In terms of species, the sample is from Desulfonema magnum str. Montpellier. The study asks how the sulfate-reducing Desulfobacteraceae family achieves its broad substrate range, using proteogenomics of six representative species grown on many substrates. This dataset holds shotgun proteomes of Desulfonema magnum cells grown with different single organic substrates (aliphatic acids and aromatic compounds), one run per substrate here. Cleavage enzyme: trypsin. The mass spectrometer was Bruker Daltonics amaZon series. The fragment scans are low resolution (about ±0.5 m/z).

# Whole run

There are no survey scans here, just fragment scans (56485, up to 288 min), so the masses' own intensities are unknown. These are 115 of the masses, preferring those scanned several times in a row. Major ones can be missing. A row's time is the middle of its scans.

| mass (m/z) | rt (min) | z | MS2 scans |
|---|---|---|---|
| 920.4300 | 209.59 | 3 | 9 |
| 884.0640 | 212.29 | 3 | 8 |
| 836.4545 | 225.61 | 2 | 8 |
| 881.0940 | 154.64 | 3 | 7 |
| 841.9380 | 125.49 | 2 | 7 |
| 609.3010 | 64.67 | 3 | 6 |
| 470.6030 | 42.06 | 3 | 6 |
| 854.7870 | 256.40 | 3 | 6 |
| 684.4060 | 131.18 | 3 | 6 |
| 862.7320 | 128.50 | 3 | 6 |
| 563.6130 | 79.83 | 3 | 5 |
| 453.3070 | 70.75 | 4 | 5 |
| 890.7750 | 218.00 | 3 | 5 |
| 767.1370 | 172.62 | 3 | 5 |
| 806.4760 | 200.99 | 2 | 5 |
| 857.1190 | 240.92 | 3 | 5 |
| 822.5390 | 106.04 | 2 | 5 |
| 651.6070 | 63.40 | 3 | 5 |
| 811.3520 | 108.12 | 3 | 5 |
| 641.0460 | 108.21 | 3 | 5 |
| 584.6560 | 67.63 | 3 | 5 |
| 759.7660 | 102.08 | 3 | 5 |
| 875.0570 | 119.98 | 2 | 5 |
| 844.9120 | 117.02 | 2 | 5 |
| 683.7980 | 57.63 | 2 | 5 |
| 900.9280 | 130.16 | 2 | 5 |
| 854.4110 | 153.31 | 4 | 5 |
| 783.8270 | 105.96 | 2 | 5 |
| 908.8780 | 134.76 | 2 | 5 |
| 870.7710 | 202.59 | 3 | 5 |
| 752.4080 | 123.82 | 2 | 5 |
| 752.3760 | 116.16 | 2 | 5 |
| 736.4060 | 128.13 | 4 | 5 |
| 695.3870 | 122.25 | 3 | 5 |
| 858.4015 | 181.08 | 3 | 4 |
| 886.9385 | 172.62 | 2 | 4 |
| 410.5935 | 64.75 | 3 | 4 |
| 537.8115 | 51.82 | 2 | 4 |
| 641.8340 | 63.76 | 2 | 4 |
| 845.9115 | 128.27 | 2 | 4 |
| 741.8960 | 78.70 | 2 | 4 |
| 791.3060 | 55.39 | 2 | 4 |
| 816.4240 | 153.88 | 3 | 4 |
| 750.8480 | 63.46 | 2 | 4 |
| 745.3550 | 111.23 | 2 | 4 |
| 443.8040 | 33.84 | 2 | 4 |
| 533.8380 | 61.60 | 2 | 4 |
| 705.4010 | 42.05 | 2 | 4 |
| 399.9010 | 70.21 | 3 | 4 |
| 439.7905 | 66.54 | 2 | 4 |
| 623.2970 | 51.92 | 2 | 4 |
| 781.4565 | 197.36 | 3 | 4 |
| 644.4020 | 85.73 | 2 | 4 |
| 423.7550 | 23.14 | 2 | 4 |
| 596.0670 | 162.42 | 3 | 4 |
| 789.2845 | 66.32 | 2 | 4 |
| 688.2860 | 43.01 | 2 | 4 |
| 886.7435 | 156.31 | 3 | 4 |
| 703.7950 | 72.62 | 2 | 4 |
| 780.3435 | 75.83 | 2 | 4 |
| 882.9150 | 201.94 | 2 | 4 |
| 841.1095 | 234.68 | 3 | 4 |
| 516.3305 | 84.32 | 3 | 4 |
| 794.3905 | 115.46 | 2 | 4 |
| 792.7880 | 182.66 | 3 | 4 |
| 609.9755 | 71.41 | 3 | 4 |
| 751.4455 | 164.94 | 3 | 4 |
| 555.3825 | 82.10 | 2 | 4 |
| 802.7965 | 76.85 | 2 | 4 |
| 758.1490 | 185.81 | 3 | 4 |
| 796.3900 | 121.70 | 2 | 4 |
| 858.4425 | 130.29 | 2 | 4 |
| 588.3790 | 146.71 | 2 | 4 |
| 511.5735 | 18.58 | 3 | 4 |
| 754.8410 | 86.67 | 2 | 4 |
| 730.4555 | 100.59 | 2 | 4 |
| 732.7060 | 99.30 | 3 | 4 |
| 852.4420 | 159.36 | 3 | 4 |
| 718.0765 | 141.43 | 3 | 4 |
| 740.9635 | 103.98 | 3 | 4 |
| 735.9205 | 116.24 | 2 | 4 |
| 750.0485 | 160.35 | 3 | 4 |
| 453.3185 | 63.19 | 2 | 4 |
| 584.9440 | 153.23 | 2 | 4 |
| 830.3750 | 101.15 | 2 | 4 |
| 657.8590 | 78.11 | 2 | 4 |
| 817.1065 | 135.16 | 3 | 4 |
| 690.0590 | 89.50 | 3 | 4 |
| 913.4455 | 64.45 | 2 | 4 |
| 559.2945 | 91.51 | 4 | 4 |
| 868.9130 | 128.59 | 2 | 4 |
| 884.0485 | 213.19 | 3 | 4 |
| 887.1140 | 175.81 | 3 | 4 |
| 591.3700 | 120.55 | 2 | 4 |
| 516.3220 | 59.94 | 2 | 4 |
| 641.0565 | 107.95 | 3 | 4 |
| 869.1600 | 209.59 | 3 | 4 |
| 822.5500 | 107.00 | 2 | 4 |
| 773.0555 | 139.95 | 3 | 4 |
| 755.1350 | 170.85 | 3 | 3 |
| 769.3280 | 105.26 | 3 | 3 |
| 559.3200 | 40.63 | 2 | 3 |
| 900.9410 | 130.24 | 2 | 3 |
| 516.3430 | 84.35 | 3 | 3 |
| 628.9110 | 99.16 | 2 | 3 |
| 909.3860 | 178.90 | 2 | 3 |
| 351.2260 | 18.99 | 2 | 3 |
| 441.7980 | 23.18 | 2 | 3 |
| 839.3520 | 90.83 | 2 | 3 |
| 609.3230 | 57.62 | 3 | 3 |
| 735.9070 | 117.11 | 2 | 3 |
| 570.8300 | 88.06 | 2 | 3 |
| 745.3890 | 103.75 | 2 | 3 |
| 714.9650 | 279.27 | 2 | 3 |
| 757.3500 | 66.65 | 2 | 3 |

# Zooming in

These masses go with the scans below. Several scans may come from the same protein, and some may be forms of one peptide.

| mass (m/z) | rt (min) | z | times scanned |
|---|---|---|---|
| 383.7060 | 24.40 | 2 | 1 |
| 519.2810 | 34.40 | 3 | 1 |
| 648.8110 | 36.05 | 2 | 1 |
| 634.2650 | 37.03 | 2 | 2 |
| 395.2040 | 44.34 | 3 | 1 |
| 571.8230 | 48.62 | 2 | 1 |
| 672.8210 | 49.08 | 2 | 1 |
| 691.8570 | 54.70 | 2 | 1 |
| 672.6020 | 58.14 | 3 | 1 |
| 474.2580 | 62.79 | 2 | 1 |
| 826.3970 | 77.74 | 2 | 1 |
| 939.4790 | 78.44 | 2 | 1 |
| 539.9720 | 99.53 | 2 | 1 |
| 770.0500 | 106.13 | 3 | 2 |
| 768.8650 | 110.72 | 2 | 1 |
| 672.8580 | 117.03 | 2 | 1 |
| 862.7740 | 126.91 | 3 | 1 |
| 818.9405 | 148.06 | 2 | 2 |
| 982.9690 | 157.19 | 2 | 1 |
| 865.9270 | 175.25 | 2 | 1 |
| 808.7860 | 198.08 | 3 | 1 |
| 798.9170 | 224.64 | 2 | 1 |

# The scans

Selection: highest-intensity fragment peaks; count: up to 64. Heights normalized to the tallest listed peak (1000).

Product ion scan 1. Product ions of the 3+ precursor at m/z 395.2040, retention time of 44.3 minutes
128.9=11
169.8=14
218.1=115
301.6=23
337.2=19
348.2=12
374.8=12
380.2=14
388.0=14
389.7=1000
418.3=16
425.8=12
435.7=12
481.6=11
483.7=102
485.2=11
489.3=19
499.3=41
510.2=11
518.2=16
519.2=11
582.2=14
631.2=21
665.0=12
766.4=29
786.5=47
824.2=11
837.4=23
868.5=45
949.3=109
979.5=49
Labelled peaks:
- y2, 218.1
- y6²⁺, 301.6
- b8²⁺, 483.7
- y5, 489.3
- y9²⁺, 499.3
- b6, 766.4
- b7, 837.4
- y8, 868.5
- y9-H2O, 979.5
Likeliest peptide: WEEHLAAEAK
Probability: 99%
Runners-up: none in contention

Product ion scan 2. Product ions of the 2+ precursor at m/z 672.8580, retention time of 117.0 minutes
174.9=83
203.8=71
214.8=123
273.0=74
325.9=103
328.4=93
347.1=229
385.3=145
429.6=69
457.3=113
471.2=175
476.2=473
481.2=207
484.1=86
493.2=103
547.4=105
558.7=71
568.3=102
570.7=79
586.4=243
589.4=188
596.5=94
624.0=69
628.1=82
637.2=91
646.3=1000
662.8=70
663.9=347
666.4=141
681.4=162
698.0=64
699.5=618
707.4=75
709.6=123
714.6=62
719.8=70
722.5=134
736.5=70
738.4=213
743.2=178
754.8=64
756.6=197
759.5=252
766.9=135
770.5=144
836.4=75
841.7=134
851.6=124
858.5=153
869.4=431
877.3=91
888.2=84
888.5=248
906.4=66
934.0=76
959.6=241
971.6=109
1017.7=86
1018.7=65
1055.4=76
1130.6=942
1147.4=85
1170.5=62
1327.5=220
Labelled peaks:
- y2-NH3, 273.0
- b3, 328.4
- y3, 347.1
- b4, 457.3
- y4, 476.2
- b5-H2O, 568.3
- b5, 586.4
- y5, 589.4
- y6, 646.3
- precursor-H2O²⁺, 663.9
- b6-H2O, 681.4
- b6, 699.5
- b7-H2O, 738.4
- b7, 756.6
- y7, 759.5
- b8-H2O, 851.6
- b8, 869.4
- y8, 888.5
- y10, 1130.6
- b11, 1170.5
Likeliest peptide: TLLEEIGIEGDR
Probability: 99%
Runners-up: none in contention

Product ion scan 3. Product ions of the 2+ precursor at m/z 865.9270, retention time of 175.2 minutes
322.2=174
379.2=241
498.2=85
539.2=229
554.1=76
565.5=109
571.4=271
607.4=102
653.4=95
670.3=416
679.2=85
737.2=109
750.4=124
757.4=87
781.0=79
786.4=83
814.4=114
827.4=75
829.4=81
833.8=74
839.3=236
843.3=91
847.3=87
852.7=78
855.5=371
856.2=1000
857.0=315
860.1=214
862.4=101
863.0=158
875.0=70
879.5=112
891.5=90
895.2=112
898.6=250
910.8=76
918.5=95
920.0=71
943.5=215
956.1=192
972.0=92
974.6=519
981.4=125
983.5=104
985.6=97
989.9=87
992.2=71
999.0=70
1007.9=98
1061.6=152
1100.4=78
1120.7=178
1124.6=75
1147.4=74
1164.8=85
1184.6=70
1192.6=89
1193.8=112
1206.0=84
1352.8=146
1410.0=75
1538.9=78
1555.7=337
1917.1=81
Labelled peaks:
- y2, 322.2
- y3, 379.2
- y8-H2O²⁺, 498.2
- y4, 539.2
- b6, 571.4
- y5, 670.3
- y12²⁺, 750.4
- precursor-H2O²⁺, 857.0
- y7, 898.6
- b10, 1061.6
- b11, 1192.6
- b14-H2O, 1538.9
Likeliest peptide: SGSLLIFDEVMC[Carbamidomethyl]GFR
Probability: 99%
Runners-up: none in contention

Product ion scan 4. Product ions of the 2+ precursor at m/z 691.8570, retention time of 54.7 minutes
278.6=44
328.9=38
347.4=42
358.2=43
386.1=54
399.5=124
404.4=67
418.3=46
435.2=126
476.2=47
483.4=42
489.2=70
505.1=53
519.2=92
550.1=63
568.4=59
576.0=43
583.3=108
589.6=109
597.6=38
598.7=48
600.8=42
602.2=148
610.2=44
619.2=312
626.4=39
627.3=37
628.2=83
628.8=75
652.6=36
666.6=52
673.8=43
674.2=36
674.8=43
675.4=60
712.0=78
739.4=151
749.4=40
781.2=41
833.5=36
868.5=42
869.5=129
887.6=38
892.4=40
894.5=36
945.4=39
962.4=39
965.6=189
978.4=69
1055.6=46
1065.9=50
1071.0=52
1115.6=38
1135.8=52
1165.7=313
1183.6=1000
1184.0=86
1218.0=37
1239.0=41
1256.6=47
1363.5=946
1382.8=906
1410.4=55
Against scan 1, the neutral mass is about 199.11 Da heavier. Recurring here: that scan's y5 and y8. Shifted by that mass: scan 1's b6 to 965.6 (b8 here).
Labelled peaks:
- y3, 347.4
- a3, 358.2
- b3, 386.1
- y4, 418.3
- y8²⁺, 435.2
- y5, 489.2
- b9²⁺, 519.2
- b10²⁺ or y10-H2O²⁺, 583.3
- y6, 602.2
- b11²⁺, 619.2
- b5-H2O, 626.4
- y7, 739.4
- b6, 781.2
- y8, 868.5
- b7, 894.5
- b8, 965.6
- b10, 1165.7
- y10, 1183.6
Likeliest peptide: AKWEEHLAAEAK
Probability: 99%
Runners-up: none in contention

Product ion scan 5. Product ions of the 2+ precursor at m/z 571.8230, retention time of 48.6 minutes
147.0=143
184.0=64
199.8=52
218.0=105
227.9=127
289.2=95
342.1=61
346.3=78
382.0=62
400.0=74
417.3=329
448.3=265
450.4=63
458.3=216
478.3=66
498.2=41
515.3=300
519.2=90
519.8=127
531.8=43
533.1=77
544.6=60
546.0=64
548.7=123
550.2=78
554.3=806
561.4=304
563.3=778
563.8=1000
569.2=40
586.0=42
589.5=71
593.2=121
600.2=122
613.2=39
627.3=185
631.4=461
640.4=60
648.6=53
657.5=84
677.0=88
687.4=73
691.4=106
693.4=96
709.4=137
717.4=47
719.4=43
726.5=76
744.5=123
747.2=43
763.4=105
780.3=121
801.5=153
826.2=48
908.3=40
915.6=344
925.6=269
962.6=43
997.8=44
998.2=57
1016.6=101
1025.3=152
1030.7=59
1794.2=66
Labelled peaks:
- y1, 147.0
- y2, 218.0
- b2, 227.9
- b3, 342.1
- y3, 346.3
- b4-NH3, 382.0
- y4, 417.3
- y9²⁺, 458.3
- y10²⁺, 515.3
- precursor-H2O²⁺, 563.3
- y6-H2O, 613.2
- b6, 627.3
- y6, 631.4
- b7-NH3, 709.4
- y7, 744.5
- b8-NH3, 780.3
- y8, 801.5
- b9-NH3, 908.3
- y9, 915.6
- b9, 925.6
Likeliest peptide: LNNGLDVAQAK
Probability: 99%
Runners-up: none in contention

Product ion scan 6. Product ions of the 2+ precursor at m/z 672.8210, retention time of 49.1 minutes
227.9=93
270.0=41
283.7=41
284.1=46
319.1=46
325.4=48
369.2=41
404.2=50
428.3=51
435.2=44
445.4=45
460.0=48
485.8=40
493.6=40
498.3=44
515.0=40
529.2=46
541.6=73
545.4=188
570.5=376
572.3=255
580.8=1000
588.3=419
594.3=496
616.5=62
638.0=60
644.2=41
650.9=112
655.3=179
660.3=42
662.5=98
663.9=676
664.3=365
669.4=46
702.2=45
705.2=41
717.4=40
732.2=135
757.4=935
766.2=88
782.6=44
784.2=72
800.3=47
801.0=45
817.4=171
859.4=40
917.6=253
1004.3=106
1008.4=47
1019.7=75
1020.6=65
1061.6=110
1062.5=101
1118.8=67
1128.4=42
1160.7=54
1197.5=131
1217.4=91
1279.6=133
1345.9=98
Labelled peaks:
- b3, 284.1
- y3, 319.1
- b5, 428.3
- y5, 545.4
- y11²⁺, 580.8
- b6, 588.3
- y6, 660.3
- precursor-H2O²⁺, 663.9
- y7, 757.4
- b8-H2O, 782.6
- b8, 800.3
- y8, 917.6
- y9, 1004.3
- b10-H2O, 1008.4
- y10, 1061.6
- y11, 1160.7
Likeliest peptide: AIVGSC[Carbamidomethyl]PDPETAK
Probability: 99%
Runners-up: none in contention

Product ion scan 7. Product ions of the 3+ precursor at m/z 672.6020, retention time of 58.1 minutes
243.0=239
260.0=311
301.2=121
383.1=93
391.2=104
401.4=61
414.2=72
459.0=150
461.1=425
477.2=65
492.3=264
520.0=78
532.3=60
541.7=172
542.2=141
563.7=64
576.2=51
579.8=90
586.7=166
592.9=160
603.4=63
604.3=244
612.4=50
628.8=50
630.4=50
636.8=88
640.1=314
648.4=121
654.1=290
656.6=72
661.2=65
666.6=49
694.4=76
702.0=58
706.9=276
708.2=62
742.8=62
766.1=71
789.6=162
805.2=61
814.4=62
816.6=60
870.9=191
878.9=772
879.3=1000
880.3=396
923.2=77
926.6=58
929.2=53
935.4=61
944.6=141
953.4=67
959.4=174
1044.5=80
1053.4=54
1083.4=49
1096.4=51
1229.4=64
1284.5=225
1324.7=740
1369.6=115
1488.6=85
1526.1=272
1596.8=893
Labelled peaks:
- b2, 260.0
- b9-H2O²⁺, 459.0
- y9²⁺, 541.7
- y16³⁺, 586.7
- b5, 604.3
- y5-H2O, 630.4
- y17³⁺, 640.1
- y5, 648.4
- b6, 661.2
- y13²⁺, 706.9
- y16²⁺, 879.3
- b17-H2O²⁺, 926.6
- b17²⁺, 935.4
- y11, 1284.5
- y15, 1596.8
Likeliest peptide: VC[Carbamidomethyl]C[Carbamidomethyl]AIGASDGDFDEDEKK
Probability: 99%
Runners-up: none in contention

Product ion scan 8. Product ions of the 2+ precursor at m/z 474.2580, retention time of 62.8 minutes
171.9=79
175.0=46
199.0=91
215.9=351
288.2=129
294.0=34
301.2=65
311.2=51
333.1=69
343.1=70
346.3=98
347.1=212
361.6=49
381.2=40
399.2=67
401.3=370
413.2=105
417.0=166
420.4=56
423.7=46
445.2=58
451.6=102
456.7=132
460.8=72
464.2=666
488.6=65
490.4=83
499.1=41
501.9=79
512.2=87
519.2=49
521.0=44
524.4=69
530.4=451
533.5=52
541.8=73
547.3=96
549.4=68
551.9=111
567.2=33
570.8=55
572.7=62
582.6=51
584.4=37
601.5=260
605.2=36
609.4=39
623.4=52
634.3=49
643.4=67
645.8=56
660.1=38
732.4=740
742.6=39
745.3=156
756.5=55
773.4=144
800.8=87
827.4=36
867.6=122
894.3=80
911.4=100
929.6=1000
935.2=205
Labelled peaks:
- y1, 175.0
- b2-NH3, 199.0
- y2, 288.2
- b3, 347.1
- y3, 401.3
- y4-H2O, 512.2
- a5, 519.2
- y4, 530.4
- b5, 547.3
- y5-NH3, 584.4
- y5, 601.5
- b6-NH3, 643.4
- y6, 732.4
- b7, 773.4
Likeliest peptide: TNMAEIIR
Probability: 98%
Runners-up: none in contention

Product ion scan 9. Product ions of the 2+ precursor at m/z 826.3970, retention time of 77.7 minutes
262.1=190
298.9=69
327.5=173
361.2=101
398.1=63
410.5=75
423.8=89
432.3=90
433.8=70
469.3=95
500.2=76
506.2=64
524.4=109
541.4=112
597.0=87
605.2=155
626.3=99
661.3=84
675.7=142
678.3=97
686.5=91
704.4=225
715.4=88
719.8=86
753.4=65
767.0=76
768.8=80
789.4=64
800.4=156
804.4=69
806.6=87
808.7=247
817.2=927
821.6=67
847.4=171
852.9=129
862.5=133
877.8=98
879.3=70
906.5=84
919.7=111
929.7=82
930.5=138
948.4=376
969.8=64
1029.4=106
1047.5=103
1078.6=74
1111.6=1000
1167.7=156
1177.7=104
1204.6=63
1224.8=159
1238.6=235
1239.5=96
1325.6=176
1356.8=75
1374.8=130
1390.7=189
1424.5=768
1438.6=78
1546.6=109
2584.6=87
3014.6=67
Labelled peaks:
- y2, 262.1
- y3, 361.2
- b5-NH3, 524.4
- b5, 541.4
- y5, 605.2
- b6-H2O, 686.5
- b6, 704.4
- precursor-H2O²⁺, 817.2
- y7, 847.4
- y8, 948.4
- b9-H2O, 1029.4
- b9, 1047.5
- y9, 1111.6
- y11, 1325.6
- b12, 1390.7
- y12, 1424.5
Likeliest peptide: VQVTLYTNQEDVDK
Probability: 99%
Runners-up: none in contention

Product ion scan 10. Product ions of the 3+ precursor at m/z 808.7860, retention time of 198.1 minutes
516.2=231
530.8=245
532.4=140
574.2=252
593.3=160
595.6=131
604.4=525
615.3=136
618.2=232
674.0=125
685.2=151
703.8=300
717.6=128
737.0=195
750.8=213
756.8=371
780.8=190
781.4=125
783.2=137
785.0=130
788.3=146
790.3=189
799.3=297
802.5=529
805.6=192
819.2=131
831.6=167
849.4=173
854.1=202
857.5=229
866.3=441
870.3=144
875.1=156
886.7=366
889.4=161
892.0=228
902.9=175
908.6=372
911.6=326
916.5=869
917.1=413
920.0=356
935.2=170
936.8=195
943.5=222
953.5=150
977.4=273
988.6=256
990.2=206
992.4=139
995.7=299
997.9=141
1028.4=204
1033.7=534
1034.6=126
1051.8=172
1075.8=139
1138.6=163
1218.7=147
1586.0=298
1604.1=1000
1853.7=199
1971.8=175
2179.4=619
Labelled peaks:
- y10²⁺, 530.8
- y5, 593.3
- y11²⁺, 604.4
- a6, 615.3
- b12-H2O²⁺, 674.0
- y13²⁺, 703.8
- b14²⁺, 780.8
- b7-H2O, 788.3
- b16²⁺, 866.3
- b17²⁺, 916.5
- y17²⁺, 920.0
- b18²⁺, 997.9
- b19²⁺, 1033.7
- b20, 2179.4
Likeliest peptide: TLEEIGYNVVVFPVAVTYAIAR
Probability: 90%
Runners-up: none in contention

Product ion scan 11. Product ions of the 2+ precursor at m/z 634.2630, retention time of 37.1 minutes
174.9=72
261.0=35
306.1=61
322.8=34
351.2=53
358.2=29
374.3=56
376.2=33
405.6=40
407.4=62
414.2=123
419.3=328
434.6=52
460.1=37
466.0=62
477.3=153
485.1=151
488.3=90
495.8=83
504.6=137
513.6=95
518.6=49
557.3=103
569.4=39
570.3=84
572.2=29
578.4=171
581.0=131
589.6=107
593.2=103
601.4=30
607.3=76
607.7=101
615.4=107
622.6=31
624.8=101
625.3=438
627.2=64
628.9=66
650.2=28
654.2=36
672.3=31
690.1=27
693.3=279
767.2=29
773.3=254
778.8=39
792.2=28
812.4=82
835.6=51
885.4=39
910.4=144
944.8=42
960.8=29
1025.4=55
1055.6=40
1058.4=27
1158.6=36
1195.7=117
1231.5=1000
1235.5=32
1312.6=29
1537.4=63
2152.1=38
Labelled peaks:
- y2, 306.1
- b3, 358.2
- y4-NH3, 460.1
- y4, 477.3
- y9²⁺, 513.6
- b5-H2O, 557.3
- y5, 578.4
- precursor-H2O²⁺, 625.3
- b6-H2O, 672.3
- b6, 690.1
- y6, 693.3
- b7-H2O, 773.3
- y8, 910.4
- y9, 1025.4
Likeliest peptide: ELDGC[Carbamidomethyl]DTGNMR
Probability: 99%
Runners-up: none in contention

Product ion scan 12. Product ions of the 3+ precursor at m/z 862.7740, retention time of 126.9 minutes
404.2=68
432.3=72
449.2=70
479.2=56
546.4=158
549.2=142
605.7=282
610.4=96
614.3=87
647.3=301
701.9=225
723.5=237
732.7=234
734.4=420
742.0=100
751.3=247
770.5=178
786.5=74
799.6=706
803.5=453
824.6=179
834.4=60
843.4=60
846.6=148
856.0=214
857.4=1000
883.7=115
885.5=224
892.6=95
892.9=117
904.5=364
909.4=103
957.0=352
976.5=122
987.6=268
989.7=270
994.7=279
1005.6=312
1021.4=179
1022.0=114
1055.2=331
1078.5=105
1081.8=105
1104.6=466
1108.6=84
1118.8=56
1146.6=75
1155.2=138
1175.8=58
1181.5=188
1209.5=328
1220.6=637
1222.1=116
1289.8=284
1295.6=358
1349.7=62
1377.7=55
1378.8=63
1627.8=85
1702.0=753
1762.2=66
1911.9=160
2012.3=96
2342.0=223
Labelled peaks:
- b10³⁺, 404.2
- y3, 432.3
- y4, 546.4
- b9²⁺, 549.2
- b10²⁺, 605.7
- b5, 614.3
- b12²⁺, 742.0
- b6, 770.5
- y6-NH3, 786.5
- b13²⁺, 799.6
- y6, 803.5
- b15-H2O²⁺, 883.7
- b7, 885.5
- b15²⁺, 892.9
- y15²⁺, 909.4
- y8, 989.7
- b17²⁺, 1021.4
- b18²⁺ or b9-H2O, 1078.5
- y9, 1104.6
- b20²⁺ or y20²⁺, 1220.6
- y11, 1377.7
- y14, 1702.0
- b16, 1911.9
Likeliest peptide: FMVVHRDPNISWDSVQENWVK
Probability: 99%
Runners-up: none in contention

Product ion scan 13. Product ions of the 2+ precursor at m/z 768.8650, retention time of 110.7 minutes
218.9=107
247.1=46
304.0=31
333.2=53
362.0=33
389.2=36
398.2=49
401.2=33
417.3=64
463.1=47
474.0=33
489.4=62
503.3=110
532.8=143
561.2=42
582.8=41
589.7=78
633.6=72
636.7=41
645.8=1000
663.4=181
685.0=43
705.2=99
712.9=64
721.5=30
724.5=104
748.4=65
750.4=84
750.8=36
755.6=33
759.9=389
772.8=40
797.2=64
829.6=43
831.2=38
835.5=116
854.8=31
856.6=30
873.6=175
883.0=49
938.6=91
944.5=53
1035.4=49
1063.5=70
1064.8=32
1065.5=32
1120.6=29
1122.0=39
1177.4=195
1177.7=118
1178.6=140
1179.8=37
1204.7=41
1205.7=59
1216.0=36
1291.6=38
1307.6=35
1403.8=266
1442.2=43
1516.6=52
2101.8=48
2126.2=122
Labelled peaks:
- b2, 247.1
- y3, 333.2
- a4, 389.2
- b4, 417.3
- y5, 503.3
- y13²⁺, 645.8
- y6, 663.4
- precursor-H2O²⁺, 759.9
- y8, 835.5
- b9-H2O, 856.6
- y11, 1120.6
- y12, 1177.7
- b12, 1204.7
Likeliest peptide: FVIGGPMGDC[Carbamidomethyl]GLTGR
Probability: 99%
Runners-up: none in contention

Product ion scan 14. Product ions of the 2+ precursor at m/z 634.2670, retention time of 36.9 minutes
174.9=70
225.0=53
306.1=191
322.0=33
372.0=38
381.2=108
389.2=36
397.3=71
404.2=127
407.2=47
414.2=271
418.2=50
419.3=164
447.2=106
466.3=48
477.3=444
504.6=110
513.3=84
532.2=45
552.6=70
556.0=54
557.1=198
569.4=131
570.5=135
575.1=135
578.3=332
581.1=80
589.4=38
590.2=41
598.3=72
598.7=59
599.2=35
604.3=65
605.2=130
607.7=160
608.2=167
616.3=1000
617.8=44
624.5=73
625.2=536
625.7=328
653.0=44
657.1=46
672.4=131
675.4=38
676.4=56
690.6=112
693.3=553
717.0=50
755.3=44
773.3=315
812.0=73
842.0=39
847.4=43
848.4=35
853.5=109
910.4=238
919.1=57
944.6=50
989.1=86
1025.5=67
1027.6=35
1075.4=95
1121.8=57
Same precursor as scan 11 and at about the same time. Recurring here: scan 11's y2, y4, y5, y6, y8, y9 and y9²⁺.
Labelled peaks:
- y2, 306.1
- b4-H2O, 397.3
- y4, 477.3
- y9²⁺, 513.3
- b5, 575.1
- y5, 578.3
- precursor-H2O²⁺, 625.2
- b6-H2O, 672.4
- y6-H2O, 675.4
- y6, 693.3
- b7-H2O, 773.3
- y7, 853.5
- y8, 910.4
- y9, 1025.5
- b10-H2O, 1075.4
Likeliest peptide: ELDGC[Carbamidomethyl]DTGNMR
Probability: 99%
Runners-up: none in contention

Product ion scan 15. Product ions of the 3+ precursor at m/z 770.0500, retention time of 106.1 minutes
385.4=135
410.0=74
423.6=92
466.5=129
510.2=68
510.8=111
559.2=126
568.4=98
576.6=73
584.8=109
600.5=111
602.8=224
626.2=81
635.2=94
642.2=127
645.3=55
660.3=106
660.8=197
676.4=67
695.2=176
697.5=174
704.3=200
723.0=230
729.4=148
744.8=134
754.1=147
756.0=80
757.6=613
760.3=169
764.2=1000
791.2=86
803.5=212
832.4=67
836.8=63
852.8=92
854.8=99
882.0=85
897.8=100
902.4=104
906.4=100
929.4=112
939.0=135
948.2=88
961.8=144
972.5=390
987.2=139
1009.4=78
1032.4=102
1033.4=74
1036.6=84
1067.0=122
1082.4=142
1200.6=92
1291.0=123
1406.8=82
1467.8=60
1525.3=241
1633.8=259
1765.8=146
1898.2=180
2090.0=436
Relative to scan 12, the neutral mass is about 278.17 Da lighter. Recurring here: that scan's y6. Moved by the same mass, divided by the ion's charge: that scan's b9²⁺ to 410.0 (b7²⁺ here), b10²⁺ to 466.5 (b8²⁺ here), b12²⁺ to 602.8 (b10²⁺ here), b13²⁺ to 660.8 (b11²⁺ here), b16 to 1633.8 (b14 here).
Labelled peaks:
- b7²⁺, 410.0
- b8²⁺, 466.5
- b9²⁺, 510.2
- b10²⁺, 602.8
- b11²⁺, 660.8
- a6, 676.4
- precursor-H2O³⁺, 764.2
- y6, 803.5
- b15²⁺, 882.0
- y7, 902.4
- b16²⁺, 939.0
- y8-NH3, 972.5
- y16²⁺, 987.2
- b17²⁺, 1032.4
- b12, 1406.8
- b14, 1633.8
Likeliest peptide: VVHRDPNISWDSVQENWVK
Probability: 99%
Runners-up: none in contention

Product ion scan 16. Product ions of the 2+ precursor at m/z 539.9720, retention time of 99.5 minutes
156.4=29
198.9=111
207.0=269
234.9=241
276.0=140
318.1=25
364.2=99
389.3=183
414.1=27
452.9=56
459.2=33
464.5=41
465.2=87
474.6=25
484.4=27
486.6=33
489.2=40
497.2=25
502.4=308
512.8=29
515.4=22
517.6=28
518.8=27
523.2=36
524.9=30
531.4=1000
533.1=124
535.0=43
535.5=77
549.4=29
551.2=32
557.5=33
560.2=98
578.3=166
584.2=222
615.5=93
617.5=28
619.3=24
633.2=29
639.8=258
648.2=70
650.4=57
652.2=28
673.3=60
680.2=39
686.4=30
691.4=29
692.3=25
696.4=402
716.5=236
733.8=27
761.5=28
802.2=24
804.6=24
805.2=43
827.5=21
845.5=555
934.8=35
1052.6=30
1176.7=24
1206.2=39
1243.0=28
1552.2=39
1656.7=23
Labelled peaks: nothing assigned
Likeliest peptide: unidentified

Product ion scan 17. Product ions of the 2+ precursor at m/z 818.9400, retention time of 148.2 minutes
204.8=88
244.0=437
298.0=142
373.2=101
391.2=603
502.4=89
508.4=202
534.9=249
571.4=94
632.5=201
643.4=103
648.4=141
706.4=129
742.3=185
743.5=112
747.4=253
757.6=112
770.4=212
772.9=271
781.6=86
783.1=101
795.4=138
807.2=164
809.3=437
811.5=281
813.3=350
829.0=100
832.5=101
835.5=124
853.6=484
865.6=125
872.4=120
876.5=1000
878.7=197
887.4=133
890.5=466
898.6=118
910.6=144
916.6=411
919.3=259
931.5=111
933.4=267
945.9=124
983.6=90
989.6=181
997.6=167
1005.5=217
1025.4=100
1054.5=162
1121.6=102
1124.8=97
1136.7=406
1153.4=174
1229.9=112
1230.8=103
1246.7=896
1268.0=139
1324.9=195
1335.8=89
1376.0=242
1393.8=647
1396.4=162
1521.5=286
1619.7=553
Labelled peaks:
- y2, 244.0
- y3-H2O, 373.2
- y3, 391.2
- y5, 632.5
- b7, 648.4
- y6, 747.4
- b9-H2O, 872.4
- y7, 876.5
- b9, 890.5
- y8, 989.6
- b10, 1005.5
- y9, 1136.7
- b12, 1246.7
- b13, 1393.8
Likeliest peptide: IGAAGMFIEDQLFPK
Probability: 99%
Runners-up: none in contention

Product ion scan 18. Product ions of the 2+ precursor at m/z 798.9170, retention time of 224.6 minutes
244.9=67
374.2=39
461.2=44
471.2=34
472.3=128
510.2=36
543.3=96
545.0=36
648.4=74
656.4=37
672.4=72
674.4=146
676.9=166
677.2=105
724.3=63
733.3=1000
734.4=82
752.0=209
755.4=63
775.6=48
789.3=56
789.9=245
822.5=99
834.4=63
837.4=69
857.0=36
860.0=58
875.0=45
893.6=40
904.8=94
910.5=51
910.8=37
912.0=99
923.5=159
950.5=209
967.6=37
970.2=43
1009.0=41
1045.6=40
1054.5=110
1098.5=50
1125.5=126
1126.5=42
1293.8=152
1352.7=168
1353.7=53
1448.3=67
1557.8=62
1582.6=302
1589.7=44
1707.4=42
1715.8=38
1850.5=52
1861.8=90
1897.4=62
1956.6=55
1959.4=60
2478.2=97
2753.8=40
Labelled peaks:
- y4 or a4, 472.3
- y5, 543.3
- y6-H2O, 656.4
- y6, 674.4
- precursor-H2O²⁺, 789.9
- b7, 923.5
- y8, 950.5
- b8, 1054.5
- b9, 1125.5
- b9 isotope, 1126.5
- b11, 1352.7
- b11 isotope, 1353.7
Likeliest peptide: EQELFFEMANIIL
Probability: 90%
Runners-up: none in contention

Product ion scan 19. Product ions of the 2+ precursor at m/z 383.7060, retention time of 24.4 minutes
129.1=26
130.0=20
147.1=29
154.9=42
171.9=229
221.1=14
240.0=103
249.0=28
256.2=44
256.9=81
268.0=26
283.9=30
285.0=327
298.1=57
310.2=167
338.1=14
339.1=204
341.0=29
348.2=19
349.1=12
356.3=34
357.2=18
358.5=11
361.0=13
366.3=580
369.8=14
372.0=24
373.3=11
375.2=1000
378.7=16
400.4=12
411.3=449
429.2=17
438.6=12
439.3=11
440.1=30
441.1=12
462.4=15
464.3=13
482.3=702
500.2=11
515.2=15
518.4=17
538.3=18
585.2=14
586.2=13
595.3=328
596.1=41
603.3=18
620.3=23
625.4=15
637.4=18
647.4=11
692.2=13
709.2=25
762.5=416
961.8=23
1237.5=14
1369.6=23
Labelled peaks:
- y1-H2O, 129.1
- y1, 147.1
- b2-NH3, 154.9
- b2, 171.9
- a3, 256.9
- b3-NH3, 268.0
- b3, 285.0
- y5²⁺, 298.1
- y2, 310.2
- b4-NH3, 339.1
- b4, 356.3
- precursor-H2O²⁺, 375.2
- y3, 411.3
- b5-NH3, 440.1
- b5-NH3 isotope, 441.1
- y4, 482.3
- y5, 595.3
- b6, 620.3
- y6, 709.2
Likeliest peptide: GNIATYK
Probability: 99%
Runners-up: none in contention

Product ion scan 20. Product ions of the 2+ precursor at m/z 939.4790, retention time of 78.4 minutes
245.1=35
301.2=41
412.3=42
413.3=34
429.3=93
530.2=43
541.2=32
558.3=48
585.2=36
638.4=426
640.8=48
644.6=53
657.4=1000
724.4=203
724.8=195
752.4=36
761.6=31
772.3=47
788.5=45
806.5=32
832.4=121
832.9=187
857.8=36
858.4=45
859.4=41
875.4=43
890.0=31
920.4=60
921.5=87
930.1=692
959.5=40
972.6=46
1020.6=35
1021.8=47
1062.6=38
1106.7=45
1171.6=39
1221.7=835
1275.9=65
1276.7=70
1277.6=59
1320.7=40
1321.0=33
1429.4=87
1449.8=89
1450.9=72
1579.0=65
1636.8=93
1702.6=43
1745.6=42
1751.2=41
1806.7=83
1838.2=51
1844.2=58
Labelled peaks:
- y3, 301.2
- y4-NH3, 412.3
- y4, 429.3
- y5-NH3, 541.2
- y5, 558.3
- b6-H2O, 585.2
- y11²⁺, 638.4
- y6, 657.4
- y13²⁺, 724.4
- y7, 772.3
- y15²⁺, 832.4
- b8, 858.4
- precursor-H2O²⁺, 930.1
- b9, 959.5
- y9, 1020.6
- b10, 1106.7
- b11, 1221.7
- y11, 1275.9
- b12, 1320.7
- b13, 1449.8
- b13 isotope, 1450.9
Likeliest peptide: TLSEGDRVTFDVEQGPK
Probability: 99%
Runners-up: none in contention

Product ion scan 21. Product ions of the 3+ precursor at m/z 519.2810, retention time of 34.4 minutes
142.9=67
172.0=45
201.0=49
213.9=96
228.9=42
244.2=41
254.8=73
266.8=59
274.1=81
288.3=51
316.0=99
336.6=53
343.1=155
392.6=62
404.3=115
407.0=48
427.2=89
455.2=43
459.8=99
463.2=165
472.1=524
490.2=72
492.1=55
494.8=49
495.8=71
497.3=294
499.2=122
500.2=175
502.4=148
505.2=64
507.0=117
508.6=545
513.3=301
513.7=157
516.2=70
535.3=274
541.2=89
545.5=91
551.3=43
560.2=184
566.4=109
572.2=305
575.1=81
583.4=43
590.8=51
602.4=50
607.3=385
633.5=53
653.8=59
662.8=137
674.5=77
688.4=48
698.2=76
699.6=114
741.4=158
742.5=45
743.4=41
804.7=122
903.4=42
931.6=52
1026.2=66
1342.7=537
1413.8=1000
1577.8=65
Labelled peaks:
- b3, 213.9
- b4, 343.1
- y13³⁺, 472.1
- y14³⁺, 495.8
- y9²⁺, 507.0
- precursor-H2O³⁺, 513.3
- y10²⁺, 572.2
- y11²⁺, 607.3
- y12-H2O²⁺, 662.8
- y12, 1342.7
- y13, 1413.8
Likeliest peptide: AAAEAETVHAHAHLK
Probability: 85%
Runners-up: other (15%)

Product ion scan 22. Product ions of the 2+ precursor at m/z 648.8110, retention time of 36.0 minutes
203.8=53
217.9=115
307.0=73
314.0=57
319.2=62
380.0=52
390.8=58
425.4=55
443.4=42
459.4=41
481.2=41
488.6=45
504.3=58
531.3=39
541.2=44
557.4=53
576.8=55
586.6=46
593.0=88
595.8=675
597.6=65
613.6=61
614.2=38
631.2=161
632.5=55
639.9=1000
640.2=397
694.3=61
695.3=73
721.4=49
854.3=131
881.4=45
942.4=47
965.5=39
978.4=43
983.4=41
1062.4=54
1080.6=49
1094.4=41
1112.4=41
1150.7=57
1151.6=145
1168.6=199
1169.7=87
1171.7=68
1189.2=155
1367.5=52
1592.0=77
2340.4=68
Labelled peaks:
- y2, 217.9
- b3, 314.0
- y3, 319.2
- b4-H2O, 425.4
- b4, 443.4
- precursor-H2O²⁺, 639.9
- y6, 694.3
- y7, 854.3
- y8-H2O, 965.5
- b8, 978.4
- y8, 983.4
- b9-NH3, 1062.4
- y9-NH3, 1094.4
- y10-NH3, 1151.6
- y10, 1168.6
- y10 isotope, 1169.7
Likeliest peptide: KGQEC[Carbamidomethyl]PFMTAK
Probability: 99%
Runners-up: none in contention

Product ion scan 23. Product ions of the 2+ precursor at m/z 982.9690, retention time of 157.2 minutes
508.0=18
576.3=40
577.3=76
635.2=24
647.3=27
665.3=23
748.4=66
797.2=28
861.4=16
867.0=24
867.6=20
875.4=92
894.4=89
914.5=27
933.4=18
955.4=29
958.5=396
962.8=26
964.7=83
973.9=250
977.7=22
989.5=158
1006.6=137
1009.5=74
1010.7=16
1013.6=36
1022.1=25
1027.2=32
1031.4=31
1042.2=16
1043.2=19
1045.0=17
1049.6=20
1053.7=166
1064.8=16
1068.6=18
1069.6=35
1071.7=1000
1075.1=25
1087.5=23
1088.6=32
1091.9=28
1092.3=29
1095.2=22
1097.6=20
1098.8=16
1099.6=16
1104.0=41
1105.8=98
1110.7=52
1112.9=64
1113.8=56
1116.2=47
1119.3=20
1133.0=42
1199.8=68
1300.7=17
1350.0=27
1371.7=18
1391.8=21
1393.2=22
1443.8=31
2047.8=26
Labelled peaks:
- y5, 576.3
- b6-H2O, 647.3
- b6, 665.3
- b7-H2O, 748.4
- y7, 861.4
- y15²⁺, 867.0
- b8, 894.4
- y8, 958.5
- precursor-H2O²⁺, 973.9
- b9-H2O, 989.5
- y9-H2O, 1053.7
- y9, 1071.7
- b10-NH3, 1087.5
- y10, 1199.8
- y11, 1300.7
- b12-H2O, 1371.7
Likeliest peptide: MTGDFLTQLPWVNEEGK
Probability: 90%
Runners-up: none in contention

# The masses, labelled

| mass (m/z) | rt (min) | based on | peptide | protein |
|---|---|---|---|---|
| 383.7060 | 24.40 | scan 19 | GNIATYK | DUF5666 domain-containing protein (A0A975BFF6) |
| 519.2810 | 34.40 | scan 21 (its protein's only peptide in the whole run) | AAAEAETVHAHAHLK | Rubrerythrin domain-containing protein (A0A975GKX8) (rests on one peptide) |
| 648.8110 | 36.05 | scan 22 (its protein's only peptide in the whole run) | KGQEC[Carbamidomethyl]PFMTAK | Uncharacterized protein (A0A975GLM9) (rests on one peptide) |
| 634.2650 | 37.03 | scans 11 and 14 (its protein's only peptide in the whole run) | ELDGC[Carbamidomethyl]DTGNMR | 4-hydroxybutyryl-CoA dehydratase (A0A975GQ26) (rests on one peptide) |
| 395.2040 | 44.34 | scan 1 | WEEHLAAEAK | DUF4242 (A0A975BTC4) |
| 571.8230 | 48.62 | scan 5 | LNNGLDVAQAK | acdA1 |
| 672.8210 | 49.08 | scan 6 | AIVGSC[Carbamidomethyl]PDPETAK | cdhC |
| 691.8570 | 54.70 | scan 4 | AKWEEHLAAEAK | DUF4242 (A0A975BTC4) |
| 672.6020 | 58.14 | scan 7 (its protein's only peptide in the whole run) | VC[Carbamidomethyl]C[Carbamidomethyl]AIGASDGDFDEDEKK | Tellurite resistance protein, TerB-like (A0A975BNX9) (rests on one peptide) |
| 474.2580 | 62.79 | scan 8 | TNMAEIIR | metK |
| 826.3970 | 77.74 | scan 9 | VQVTLYTNQEDVDK | cdhC |
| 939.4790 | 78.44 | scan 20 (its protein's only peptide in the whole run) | TLSEGDRVTFDVEQGPK | cspA4 (rests on one peptide) |
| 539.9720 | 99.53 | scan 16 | not assigned | - |
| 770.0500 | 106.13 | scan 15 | VVHRDPNISWDSVQENWVK | DUF4242 (A0A975BTC4) |
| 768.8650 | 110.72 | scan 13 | FVIGGPMGDC[Carbamidomethyl]GLTGR | metK |
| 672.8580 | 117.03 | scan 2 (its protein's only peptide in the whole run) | TLLEEIGIEGDR | Methyl-viologen-reducing hydrogenase family protein (A0A975GNC5) (rests on one peptide) |
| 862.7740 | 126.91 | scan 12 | FMVVHRDPNISWDSVQENWVK | DUF4242 (A0A975BTC4) |
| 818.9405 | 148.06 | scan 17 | IGAAGMFIEDQLFPK | 2-methylisocitrate lyase (A0A975BSH6) |
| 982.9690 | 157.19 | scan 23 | MTGDFLTQLPWVNEEGK | Phasin domain-containing protein (A0A975BPJ9) |
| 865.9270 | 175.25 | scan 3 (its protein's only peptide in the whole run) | SGSLLIFDEVMC[Carbamidomethyl]GFR | hemL (rests on one peptide) |
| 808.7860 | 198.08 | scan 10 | TLEEIGYNVVVFPVAVTYAIAR | 2-methylisocitrate lyase (A0A975BSH6) |
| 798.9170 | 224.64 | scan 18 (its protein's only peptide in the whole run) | EQELFFEMANIIL | Two component system response regulator, CBS domain-containing (A0A975BQ36) (rests on one peptide) |

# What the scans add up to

- Scans 1, 4, 12 and 15: 4 peptides of DUF4242 (dnm_073450, A0A975BTC4). These scans cover residues 7-27 and 87-98 of its 104 residues.
- Scans 6 and 9: 2 peptides of CO-methylating acetyl-CoA synthase (cdhC, A0A975BGZ4). These scans cover residues 156-168 and 471-484 of its 737 residues.
- Scans 8 and 13: 2 peptides of S-adenosylmethionine synthase (metK, A0A975BMB9). These scans cover residues 233-247 and 375-382 of its 387 residues.
- Scans 10 and 17: 2 peptides of 2-methylisocitrate lyase (dnm_064600, A0A975BSH6). These scans cover residues 103-117 and 220-241 of its 287 residues.